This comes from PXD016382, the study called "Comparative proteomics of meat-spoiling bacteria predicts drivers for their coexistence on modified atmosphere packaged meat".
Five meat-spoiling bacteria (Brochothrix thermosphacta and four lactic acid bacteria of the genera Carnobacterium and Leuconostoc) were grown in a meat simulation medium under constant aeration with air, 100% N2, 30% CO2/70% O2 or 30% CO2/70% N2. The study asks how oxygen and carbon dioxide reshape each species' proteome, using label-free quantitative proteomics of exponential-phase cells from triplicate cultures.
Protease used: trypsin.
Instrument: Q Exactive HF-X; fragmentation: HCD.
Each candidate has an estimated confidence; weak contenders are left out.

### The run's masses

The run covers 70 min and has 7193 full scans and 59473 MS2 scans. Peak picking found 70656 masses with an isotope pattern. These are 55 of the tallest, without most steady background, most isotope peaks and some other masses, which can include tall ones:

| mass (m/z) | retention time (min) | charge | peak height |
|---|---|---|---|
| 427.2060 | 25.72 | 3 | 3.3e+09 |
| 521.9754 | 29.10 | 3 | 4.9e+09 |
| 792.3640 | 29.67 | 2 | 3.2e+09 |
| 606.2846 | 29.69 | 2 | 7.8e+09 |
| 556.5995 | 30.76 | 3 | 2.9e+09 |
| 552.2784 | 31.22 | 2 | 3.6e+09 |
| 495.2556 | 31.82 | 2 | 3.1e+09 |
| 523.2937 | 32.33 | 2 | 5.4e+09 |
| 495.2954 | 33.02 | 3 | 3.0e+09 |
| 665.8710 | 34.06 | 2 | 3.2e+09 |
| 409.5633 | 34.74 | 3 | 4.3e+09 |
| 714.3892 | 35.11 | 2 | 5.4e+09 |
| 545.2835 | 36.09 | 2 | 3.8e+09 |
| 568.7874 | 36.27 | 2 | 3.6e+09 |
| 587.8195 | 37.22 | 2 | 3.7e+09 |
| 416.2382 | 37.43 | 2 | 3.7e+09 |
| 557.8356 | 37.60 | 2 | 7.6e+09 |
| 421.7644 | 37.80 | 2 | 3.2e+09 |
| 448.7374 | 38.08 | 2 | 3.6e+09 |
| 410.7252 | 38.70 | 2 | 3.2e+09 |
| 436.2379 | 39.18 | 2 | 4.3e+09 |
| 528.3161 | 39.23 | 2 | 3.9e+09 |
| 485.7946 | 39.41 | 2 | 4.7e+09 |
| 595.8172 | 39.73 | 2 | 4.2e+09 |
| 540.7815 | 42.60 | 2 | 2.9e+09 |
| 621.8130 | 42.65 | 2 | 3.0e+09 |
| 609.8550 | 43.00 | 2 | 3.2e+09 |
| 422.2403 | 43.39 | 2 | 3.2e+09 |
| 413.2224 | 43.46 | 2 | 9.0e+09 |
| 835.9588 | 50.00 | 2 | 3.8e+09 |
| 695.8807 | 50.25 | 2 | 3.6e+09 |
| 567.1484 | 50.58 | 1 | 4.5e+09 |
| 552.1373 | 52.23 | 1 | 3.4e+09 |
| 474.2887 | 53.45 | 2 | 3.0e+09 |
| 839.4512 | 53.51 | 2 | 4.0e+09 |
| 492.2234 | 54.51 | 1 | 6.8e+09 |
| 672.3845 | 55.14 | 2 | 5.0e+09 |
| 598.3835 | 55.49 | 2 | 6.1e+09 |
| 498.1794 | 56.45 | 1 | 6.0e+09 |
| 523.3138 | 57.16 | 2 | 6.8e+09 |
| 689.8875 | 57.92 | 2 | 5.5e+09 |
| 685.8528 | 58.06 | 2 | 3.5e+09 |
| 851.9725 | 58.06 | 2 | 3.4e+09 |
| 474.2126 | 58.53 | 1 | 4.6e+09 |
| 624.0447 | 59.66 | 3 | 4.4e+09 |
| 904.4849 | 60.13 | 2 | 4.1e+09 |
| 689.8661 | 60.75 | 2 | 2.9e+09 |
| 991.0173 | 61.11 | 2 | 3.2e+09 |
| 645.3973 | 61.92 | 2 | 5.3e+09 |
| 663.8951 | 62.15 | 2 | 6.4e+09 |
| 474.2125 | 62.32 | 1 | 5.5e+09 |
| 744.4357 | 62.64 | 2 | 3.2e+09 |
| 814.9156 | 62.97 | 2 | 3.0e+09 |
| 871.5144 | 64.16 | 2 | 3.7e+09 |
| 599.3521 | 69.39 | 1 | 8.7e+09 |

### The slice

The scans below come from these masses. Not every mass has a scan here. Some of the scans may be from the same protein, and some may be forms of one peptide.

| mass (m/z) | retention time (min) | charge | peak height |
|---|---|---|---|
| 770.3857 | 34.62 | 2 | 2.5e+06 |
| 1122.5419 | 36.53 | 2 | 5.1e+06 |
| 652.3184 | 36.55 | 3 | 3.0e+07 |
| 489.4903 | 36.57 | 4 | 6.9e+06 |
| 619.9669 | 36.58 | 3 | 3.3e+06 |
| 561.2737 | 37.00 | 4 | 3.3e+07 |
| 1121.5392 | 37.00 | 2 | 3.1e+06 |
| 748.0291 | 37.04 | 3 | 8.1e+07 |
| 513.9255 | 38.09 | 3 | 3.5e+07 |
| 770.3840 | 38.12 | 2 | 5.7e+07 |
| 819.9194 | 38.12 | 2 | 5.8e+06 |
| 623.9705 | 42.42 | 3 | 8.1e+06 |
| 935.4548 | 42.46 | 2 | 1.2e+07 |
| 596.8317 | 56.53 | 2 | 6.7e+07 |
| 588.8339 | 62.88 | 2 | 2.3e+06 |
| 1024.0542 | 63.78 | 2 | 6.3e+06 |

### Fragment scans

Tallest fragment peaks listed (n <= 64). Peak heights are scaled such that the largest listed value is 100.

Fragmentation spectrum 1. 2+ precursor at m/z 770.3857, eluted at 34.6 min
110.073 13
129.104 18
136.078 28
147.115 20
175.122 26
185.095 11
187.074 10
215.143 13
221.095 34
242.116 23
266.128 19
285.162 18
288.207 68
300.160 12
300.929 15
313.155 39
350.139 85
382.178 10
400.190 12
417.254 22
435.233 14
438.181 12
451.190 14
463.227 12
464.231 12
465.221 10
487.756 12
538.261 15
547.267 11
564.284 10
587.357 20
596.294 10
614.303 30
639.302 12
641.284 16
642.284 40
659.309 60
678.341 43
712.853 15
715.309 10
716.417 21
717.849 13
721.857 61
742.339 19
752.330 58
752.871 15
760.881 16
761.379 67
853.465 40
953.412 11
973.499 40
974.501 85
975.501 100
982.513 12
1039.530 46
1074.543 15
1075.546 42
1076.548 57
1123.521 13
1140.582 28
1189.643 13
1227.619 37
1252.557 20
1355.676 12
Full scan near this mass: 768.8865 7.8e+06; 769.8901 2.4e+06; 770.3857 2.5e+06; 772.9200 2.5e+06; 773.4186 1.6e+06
Top candidate: PSGASTGEHEAVELR (prob. 0.99)
From: Enolase (eno, A0A2R7ZY60)
Annotated peaks:
mz,ion
110.07,imm. H
175.12,y1
185.10,b2
242.12,b3
285.16,a4
288.21,y2
300.16,EAV internal
313.16,b4
382.18,b5-H2O
400.19,b5
417.25,y3
587.36,y5
678.34,y13^2
712.85,y14-H2O^2
721.86,y14^2
761.38,precursor-H2O^2
853.47,y7
953.41,b10
982.51,y8
1039.53,y9
1123.52,b12
1140.58,y10
1227.62,y11
1252.56,b13
1355.68,y13

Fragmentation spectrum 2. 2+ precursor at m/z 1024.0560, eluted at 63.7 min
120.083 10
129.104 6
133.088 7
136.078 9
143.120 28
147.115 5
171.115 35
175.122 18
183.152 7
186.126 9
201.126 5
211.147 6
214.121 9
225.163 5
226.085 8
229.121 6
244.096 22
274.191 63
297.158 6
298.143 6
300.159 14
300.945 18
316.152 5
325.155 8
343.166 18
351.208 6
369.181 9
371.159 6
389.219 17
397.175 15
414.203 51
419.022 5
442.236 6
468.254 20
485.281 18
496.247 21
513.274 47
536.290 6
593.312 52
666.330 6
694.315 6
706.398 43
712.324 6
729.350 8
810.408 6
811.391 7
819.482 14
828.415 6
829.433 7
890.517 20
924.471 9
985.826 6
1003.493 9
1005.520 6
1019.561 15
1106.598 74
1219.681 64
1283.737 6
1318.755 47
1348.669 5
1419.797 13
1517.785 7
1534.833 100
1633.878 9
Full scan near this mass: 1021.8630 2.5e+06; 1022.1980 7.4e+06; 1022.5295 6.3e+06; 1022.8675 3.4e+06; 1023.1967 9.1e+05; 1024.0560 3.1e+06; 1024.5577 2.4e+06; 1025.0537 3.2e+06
Top candidate: AVENVN[+0.9840]TVISEAILGFDVR (prob. 0.99)
From: Enolase (eno, A0A2R7ZY60)
Annotated peaks:
mz,ion
120.08,imm. F
143.12,a2
171.12,b2
175.12,y1
186.13,NV-CO internal
201.13,TV internal
214.12,NV internal
226.09,EN-H2O internal
229.12,VE internal
244.10,EN internal
274.19,y2
298.14,VN[+0.9840]T-H2O internal
300.16,b3
316.15,VN[+0.9840]T internal
325.16,VEN-H2O internal
343.17,VEN internal
389.22,y3
397.18,b4-NH3
414.20,b4
442.24,VENV internal
485.28,a5
496.25,b5-NH3
513.27,b5
536.29,y4
593.31,y5
706.40,y6
712.32,b7-NH3
729.35,b7
810.41,b8-H2O
811.39,b8-NH3
819.48,y7
828.42,b8
890.52,y8
924.47,b9-NH3
1019.56,y9
1106.60,y10
1219.68,y11
1318.76,y12
1419.80,y13
1534.83,y14

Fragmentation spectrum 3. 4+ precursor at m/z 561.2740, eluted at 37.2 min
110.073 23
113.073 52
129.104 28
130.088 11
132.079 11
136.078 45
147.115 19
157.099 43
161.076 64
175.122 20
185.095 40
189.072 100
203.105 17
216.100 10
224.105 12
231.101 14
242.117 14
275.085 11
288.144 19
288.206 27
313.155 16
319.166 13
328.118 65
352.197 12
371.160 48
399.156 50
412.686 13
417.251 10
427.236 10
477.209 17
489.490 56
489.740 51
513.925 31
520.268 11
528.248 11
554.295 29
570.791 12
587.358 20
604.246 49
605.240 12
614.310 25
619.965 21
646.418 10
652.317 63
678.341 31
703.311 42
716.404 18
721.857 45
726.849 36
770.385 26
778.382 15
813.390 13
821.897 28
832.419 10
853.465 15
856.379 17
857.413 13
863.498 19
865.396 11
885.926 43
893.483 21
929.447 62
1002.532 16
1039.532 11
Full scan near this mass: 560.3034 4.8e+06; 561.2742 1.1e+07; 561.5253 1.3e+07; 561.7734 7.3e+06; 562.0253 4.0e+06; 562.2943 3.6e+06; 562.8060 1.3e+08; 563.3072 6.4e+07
Top candidate: GMVPSGASTGEHEAVELRDGDK (prob. 0.99)
From: Enolase (eno, A0A2R7ZY60)
Annotated peaks:
mz,ion
110.07,imm. H
129.10,y1-H2O
130.09,y1-NH3
147.12,y1
161.08,a2
189.07,b2
216.10,SGA internal
224.11,PSG-H2O internal
242.12,PSG internal
288.14,b3
313.16,PSGA internal
319.17,y3
352.20,y6^2
489.49,y19^4
489.74,y19^4 iso1
619.97,y18^3
652.32,y19^3
778.38,y14^2
813.39,y15-NH3^2
821.90,y15^2
832.42,y7
857.41,y16^2
885.93,y17^2
929.45,y18^2
1002.53,y9

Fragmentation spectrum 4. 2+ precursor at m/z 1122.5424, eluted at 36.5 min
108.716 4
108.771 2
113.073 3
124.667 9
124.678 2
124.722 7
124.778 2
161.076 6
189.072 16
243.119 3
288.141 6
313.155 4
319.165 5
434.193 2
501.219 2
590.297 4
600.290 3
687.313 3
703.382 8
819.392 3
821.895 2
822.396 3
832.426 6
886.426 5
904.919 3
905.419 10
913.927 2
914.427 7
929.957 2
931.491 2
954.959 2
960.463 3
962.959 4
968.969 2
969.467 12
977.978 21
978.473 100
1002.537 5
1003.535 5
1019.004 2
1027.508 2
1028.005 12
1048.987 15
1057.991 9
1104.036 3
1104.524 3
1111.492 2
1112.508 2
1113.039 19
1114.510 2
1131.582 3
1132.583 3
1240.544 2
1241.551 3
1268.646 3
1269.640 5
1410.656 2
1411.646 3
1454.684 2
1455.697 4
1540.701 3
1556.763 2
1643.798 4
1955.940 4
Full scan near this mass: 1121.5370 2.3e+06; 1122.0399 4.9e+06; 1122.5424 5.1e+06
Top candidate: GMVPSGASTGEHEAVELRDGDK selected as M+2 (prob. 0.99)
From: Enolase (eno, A0A2R7ZY60)
Annotated peaks:
mz,ion
161.08,a2
189.07,b2
288.14,b3
313.16,PSGA internal
319.17,y3
434.19,y4
590.30,y5
600.29,b7
687.31,b8
703.38,y6
821.90,y15^2
822.40,y15^2 iso1
832.43,y7
931.49,y8
968.97,y19-H2O^2
969.47,y19-NH3^2
977.98,y19^2
978.47,y19^2 iso1
1002.54,y9
1003.54,y9 iso1
1019.00,y20-NH3^2
1027.51,y20^2
1028.01,y20^2 iso1
1111.49,b12
1113.04,precursor-NH3^2
1131.58,y10
1132.58,y10 iso1
1240.54,b13
1241.55,b13 iso1
1268.65,y11
1269.64,y11 iso1
1410.66,b15
1454.68,y13
1455.70,y13 iso1

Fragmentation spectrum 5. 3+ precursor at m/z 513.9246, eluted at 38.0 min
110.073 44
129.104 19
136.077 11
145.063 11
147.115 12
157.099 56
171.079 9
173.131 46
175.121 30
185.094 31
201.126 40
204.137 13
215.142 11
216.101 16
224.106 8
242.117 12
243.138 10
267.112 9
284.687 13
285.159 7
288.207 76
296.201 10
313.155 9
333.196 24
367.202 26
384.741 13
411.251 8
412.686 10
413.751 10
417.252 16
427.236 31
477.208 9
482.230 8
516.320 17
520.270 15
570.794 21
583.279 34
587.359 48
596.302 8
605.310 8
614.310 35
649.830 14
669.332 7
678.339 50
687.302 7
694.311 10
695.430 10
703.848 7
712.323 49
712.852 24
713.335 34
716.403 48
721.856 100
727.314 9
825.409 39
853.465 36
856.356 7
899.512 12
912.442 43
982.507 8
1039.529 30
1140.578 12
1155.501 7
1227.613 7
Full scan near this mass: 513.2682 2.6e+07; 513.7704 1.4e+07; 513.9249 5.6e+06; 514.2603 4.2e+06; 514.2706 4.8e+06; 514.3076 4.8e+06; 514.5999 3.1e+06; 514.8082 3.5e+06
The same neutral mass as scan 1, in a different charge state, but 3 min later. Shared peaks include that scan's y5, y7, y8, y9, y10, y11, y13^2 and y14^2.
Top candidate: PSGASTGEHEAVELR (prob. 0.99)
From: Enolase (eno, A0A2R7ZY60)
Annotated peaks:
mz,ion
110.07,imm. H
145.06,SG internal
157.10,a2
175.12,y1
185.09,b2
215.14,EL-CO internal
216.10,SGA internal
224.11,b3-H2O
242.12,b3
243.14,EL internal
267.11,EH internal
285.16,a4
288.21,y2
313.16,b4
412.69,b9^2
417.25,y3
427.24,y7^2
477.21,b10^2
516.32,y4
520.27,y9^2
570.79,y10^2
587.36,y5
605.31,y11-H2O^2
614.31,y11^2
649.83,y12^2
669.33,y13-H2O^2
678.34,y13^2
687.30,b8
712.85,y14-H2O^2
716.40,y6
721.86,y14^2
853.47,y7
982.51,y8
1039.53,y9
1140.58,y10
1227.61,y11

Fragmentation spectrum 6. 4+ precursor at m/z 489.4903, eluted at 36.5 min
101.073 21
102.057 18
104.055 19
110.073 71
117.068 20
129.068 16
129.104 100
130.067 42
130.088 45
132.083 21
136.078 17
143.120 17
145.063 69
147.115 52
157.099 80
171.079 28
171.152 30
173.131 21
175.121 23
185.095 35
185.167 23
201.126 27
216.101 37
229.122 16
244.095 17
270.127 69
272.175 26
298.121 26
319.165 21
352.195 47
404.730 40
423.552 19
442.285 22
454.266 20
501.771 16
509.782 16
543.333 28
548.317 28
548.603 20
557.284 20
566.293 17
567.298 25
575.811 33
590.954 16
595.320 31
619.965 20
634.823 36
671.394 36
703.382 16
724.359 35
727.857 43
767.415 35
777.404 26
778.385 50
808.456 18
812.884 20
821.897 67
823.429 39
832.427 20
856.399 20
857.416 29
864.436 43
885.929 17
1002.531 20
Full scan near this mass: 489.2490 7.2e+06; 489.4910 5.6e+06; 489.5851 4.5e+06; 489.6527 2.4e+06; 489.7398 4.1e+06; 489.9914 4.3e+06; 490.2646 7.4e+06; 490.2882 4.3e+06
Compared with scan 3, the neutral mass is about 287.13 Da lighter. Recurring here: that scan's y6^2, y7, y9, y14^2, y15^2, y16^2, y17^2 and y18^3.
Top candidate: PSGASTGEHEAVELRDGDK (prob. 0.99)
From: Enolase (eno, A0A2R7ZY60)
Annotated peaks:
mz,ion
102.06,imm. E
110.07,imm. H
129.10,y1-H2O
130.09,y1-NH3
147.12,y1
157.10,a2
185.10,b2
216.10,SGA internal
319.17,y3
352.20,y6^2
423.55,y11^3
501.77,y9^2
557.28,y10-H2O^2
566.29,y10^2
590.95,y17^3
619.97,y18^3
634.82,y11^2
703.38,y6
727.86,y13^2
778.39,y14^2
821.90,y15^2
832.43,y7
857.42,y16^2
885.93,y17^2
1002.53,y9

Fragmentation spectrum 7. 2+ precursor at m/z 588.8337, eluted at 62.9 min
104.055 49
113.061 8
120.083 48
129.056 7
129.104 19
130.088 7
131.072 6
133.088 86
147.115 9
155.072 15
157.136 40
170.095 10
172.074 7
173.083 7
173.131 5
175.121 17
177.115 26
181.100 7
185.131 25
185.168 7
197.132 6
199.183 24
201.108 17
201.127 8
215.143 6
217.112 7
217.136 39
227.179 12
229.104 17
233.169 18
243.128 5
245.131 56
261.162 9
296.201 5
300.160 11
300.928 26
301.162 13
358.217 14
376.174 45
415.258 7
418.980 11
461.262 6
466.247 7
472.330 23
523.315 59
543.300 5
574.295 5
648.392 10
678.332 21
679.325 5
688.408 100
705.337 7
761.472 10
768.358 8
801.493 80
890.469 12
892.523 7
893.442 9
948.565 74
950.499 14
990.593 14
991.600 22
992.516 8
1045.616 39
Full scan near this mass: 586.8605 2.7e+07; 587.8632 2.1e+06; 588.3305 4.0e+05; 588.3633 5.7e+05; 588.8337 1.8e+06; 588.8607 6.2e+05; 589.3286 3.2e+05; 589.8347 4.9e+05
Top candidate: MPFITDILAR (prob. 0.99)
From: Enolase (eno, A0A2R7ZY60)
Annotated peaks:
mz,ion
104.06,imm. M
120.08,imm. F
157.14,LA-CO internal
175.12,y1
185.13,LA internal
197.13,IT-H2O internal
199.18,IL-CO internal
201.11,a2
215.14,IT internal
217.14,PF-CO internal
227.18,IL internal
229.10,b2
233.17,FI-CO internal
245.13,PF internal
261.16,FI internal
358.22,PFI internal
376.17,b3
472.33,y4
523.32,y9^2
574.30,PFITD internal
688.41,y6
705.34,b6
801.49,y7
948.57,y8
1045.62,y9

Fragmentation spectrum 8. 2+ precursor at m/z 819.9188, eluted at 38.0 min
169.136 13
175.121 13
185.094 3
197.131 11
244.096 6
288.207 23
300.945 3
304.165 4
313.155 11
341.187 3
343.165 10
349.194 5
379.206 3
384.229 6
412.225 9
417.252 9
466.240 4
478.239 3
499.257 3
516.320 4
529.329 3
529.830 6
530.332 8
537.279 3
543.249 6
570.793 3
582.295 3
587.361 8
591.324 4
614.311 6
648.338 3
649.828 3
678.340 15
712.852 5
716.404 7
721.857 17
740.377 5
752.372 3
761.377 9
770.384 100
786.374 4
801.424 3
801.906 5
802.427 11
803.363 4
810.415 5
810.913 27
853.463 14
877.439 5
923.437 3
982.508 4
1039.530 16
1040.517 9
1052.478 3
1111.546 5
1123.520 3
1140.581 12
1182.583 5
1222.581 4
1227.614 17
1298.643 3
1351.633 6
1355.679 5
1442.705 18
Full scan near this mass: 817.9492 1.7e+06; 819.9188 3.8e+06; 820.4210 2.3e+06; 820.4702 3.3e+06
Against scan 1, the neutral mass is about 99.07 Da heavier. The peaks in common include that scan's y7, y8, y9, y10, y11, y13, y13^2 and y14^2. Moved by the same mass: scan 1's b3 to 341.19 (b4 here), b4 to 412.23 (b5 here), b5 to 499.26 (b6 here), b10 to 1052.48 (b11 here), b12 to 1222.58 (b13 here).
Top candidate: VPSGASTGEHEAVELR (prob. 0.99)
From: Enolase (eno, A0A2R7ZY60)
Annotated peaks:
mz,ion
169.14,a2
175.12,y1
185.09,PS internal
197.13,b2
288.21,y2
313.16,PSGA internal
341.19,b4
384.23,a5
412.23,b5
417.25,y3
499.26,b6
516.32,y4
570.79,y10^2
582.30,b7-H2O
587.36,y5
614.31,y11^2
649.83,y12^2
678.34,y13^2
712.85,y14-H2O^2
716.40,y6
721.86,y14^2
761.38,y15-H2O^2
770.38,y15^2
786.37,b9
810.91,precursor-H2O^2
853.46,y7
923.44,b10
982.51,y8
1039.53,y9
1052.48,b11
1123.52,b12
1140.58,y10
1222.58,b13
1227.61,y11
1298.64,y12
1351.63,b14
1355.68,y13
1442.71,y14

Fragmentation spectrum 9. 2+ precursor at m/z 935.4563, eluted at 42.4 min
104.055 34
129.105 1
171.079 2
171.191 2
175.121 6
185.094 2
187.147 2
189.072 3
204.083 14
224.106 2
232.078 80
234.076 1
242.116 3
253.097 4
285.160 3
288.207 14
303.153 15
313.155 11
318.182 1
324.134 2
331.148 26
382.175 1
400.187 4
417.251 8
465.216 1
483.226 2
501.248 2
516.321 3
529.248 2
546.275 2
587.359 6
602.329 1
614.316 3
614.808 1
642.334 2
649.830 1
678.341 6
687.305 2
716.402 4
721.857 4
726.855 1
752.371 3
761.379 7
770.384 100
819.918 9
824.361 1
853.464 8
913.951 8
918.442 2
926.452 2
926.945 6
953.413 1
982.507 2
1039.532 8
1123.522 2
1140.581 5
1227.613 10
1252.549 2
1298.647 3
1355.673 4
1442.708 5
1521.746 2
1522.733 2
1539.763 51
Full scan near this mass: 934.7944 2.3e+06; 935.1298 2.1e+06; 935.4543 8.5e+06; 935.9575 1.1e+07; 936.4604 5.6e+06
Relative to scan 8, the neutral mass is about 231.08 Da heavier. Shared peaks include scan 8's y11^2, y12, y12^2, y13, y13^2, y14, y14^2 and y15^2.
Top candidate: [+43.0058]-GMVPSGASTGEHEAVELR (prob. 0.90)
From: Enolase (eno, A0A2R7ZY60)
Annotated peaks:
mz,ion
104.06,imm. M
175.12,y1
185.09,PS internal
204.08,a2
224.11,PSG-H2O internal
232.08,b2
242.12,PSG internal
288.21,y2
303.15,a3
313.16,PSGA internal
324.13,GEH internal
331.15,b3
400.19,PSGAS internal
417.25,y3
516.32,y4
587.36,y5
614.32,y11^2
649.83,y12^2
678.34,y13^2
716.40,y6
721.86,y14^2
761.38,y15-H2O^2
770.38,y15^2
819.92,y16^2
853.46,y7
926.45,precursor-H2O^2
926.95,precursor-NH3^2
982.51,y8
1039.53,y9
1140.58,y10
1227.61,y11
1298.65,y12
1355.67,y13
1442.71,y14
1521.75,y15-H2O
1522.73,y15-NH3
1539.76,y15

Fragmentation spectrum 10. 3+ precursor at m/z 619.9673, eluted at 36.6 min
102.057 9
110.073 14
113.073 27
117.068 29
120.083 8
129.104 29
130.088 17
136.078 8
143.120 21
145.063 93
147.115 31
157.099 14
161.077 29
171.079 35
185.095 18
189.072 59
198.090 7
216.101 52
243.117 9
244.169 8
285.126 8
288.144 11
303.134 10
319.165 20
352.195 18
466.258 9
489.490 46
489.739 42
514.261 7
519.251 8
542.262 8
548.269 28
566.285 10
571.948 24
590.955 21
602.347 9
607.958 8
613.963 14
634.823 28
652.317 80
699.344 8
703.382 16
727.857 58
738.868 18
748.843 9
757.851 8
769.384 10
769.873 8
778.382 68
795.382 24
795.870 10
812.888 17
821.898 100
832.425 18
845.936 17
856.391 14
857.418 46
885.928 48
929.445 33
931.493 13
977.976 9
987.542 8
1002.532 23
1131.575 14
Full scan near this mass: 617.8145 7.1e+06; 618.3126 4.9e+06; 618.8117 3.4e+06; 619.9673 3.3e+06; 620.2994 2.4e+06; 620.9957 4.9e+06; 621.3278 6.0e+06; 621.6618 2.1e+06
Relative to scan 6, this peptide measures about 97.05 Da lighter. The two peak together, so the shorter may have broken off the longer in the ion source. The peaks in common include that scan's y9, y11^2, y13^2, y14^2, y15^2, y16^2, y17^2 and y17^3.
Top candidate: SGASTGEHEAVELRDGDK (prob. 0.99)
From: Enolase (eno, A0A2R7ZY60)
Annotated peaks:
mz,ion
102.06,imm. E
110.07,imm. H
117.07,a2
129.10,y1-H2O
130.09,y1-NH3
145.06,b2
147.12,y1
198.09,b3-H2O
216.10,b3
285.13,b4-H2O
303.13,b4
319.17,y3
352.20,y6^2
548.27,y15^3
571.95,y16^3
590.96,y17^3
613.96,precursor-H2O^3
634.82,y11^2
699.34,y12^2
703.38,y6
727.86,y13^2
769.87,y14-NH3^2
778.38,y14^2
812.89,y15-H2O^2
821.90,y15^2
832.43,y7
856.39,b17^2
857.42,y16^2
885.93,y17^2
929.45,precursor^2
931.49,y8
1002.53,y9
1131.58,y10

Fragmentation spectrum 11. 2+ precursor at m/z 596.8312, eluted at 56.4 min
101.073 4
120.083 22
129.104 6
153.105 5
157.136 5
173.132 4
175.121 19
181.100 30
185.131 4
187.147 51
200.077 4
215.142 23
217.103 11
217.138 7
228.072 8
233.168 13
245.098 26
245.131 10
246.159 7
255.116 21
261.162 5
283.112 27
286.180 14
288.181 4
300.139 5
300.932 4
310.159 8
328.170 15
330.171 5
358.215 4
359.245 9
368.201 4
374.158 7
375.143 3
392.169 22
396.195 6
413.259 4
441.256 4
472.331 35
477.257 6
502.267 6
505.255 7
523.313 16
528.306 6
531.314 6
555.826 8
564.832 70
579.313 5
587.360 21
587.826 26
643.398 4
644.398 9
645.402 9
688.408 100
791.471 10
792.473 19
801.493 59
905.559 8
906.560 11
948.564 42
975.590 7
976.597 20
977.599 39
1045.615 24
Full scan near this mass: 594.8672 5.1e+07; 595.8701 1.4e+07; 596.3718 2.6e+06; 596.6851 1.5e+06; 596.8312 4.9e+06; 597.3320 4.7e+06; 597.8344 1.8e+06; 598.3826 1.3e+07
Compared with scan 7, this peptide measures about 15.99 Da heavier. Shared peaks include that scan's y1, y4, y6, y7, y8, y9 and y9^2. Shifted by that mass: scan 7's b2 to 245.10, b3 to 392.17.
Top candidate: M[+15.9949]PFITDILAR (prob. 0.99)
From: Enolase (eno, A0A2R7ZY60)
Annotated peaks:
mz,ion
120.08,imm. F
157.14,LA-CO internal
175.12,y1
181.10,b2-CH4SO
185.13,LA internal
187.15,IT-CO internal
215.14,IT internal
217.10,a2
217.14,PF-CO internal
233.17,FI-CO internal
245.10,b2
245.13,PF internal
246.16,y2
261.16,FI internal
328.17,b3-CH4SO
330.17,ITD internal
358.22,PFI internal
359.25,y3
374.16,b3-H2O
392.17,b3
441.26,b4-CH4SO
472.33,y4
477.26,a4
505.26,b4
523.31,y9^2
564.83,precursor-CH4SO^2
587.36,y5
587.83,precursor-H2O^2
688.41,y6
801.49,y7
948.56,y8
1045.62,y9

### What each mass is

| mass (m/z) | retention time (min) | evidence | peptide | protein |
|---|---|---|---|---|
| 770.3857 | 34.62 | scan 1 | PSGASTGEHEAVELR | eno |
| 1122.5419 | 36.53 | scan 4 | GMVPSGASTGEHEAVELRDGDK selected as M+2 | eno |
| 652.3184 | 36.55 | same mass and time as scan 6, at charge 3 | PSGASTGEHEAVELRDGDK | eno |
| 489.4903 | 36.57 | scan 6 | PSGASTGEHEAVELRDGDK | eno |
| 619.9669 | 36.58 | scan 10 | SGASTGEHEAVELRDGDK | eno |
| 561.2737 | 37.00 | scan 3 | GMVPSGASTGEHEAVELRDGDK | eno |
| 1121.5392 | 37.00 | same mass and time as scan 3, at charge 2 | GMVPSGASTGEHEAVELRDGDK | eno |
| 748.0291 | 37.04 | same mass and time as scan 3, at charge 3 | GMVPSGASTGEHEAVELRDGDK | eno |
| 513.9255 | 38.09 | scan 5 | PSGASTGEHEAVELR | eno |
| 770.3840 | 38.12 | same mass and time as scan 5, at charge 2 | PSGASTGEHEAVELR | eno |
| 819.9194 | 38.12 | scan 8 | VPSGASTGEHEAVELR | eno |
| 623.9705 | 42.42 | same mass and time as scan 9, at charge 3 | [+43.0058]-GMVPSGASTGEHEAVELR | eno |
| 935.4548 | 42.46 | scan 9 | [+43.0058]-GMVPSGASTGEHEAVELR | eno |
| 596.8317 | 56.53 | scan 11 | M[+15.9949]PFITDILAR | eno |
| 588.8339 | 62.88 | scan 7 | MPFITDILAR | eno |
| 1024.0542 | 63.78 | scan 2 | AVENVN[+0.9840]TVISEAILGFDVR | eno |

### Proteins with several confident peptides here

- Scans 1, 2, 3, 4, 5, 6, 7, 8, 9, 10 and 11: 8 peptides of Enolase (eno, A0A2R7ZY60). These scans cover residues 1-10, 35-56 and 67-85 of its 431 residues.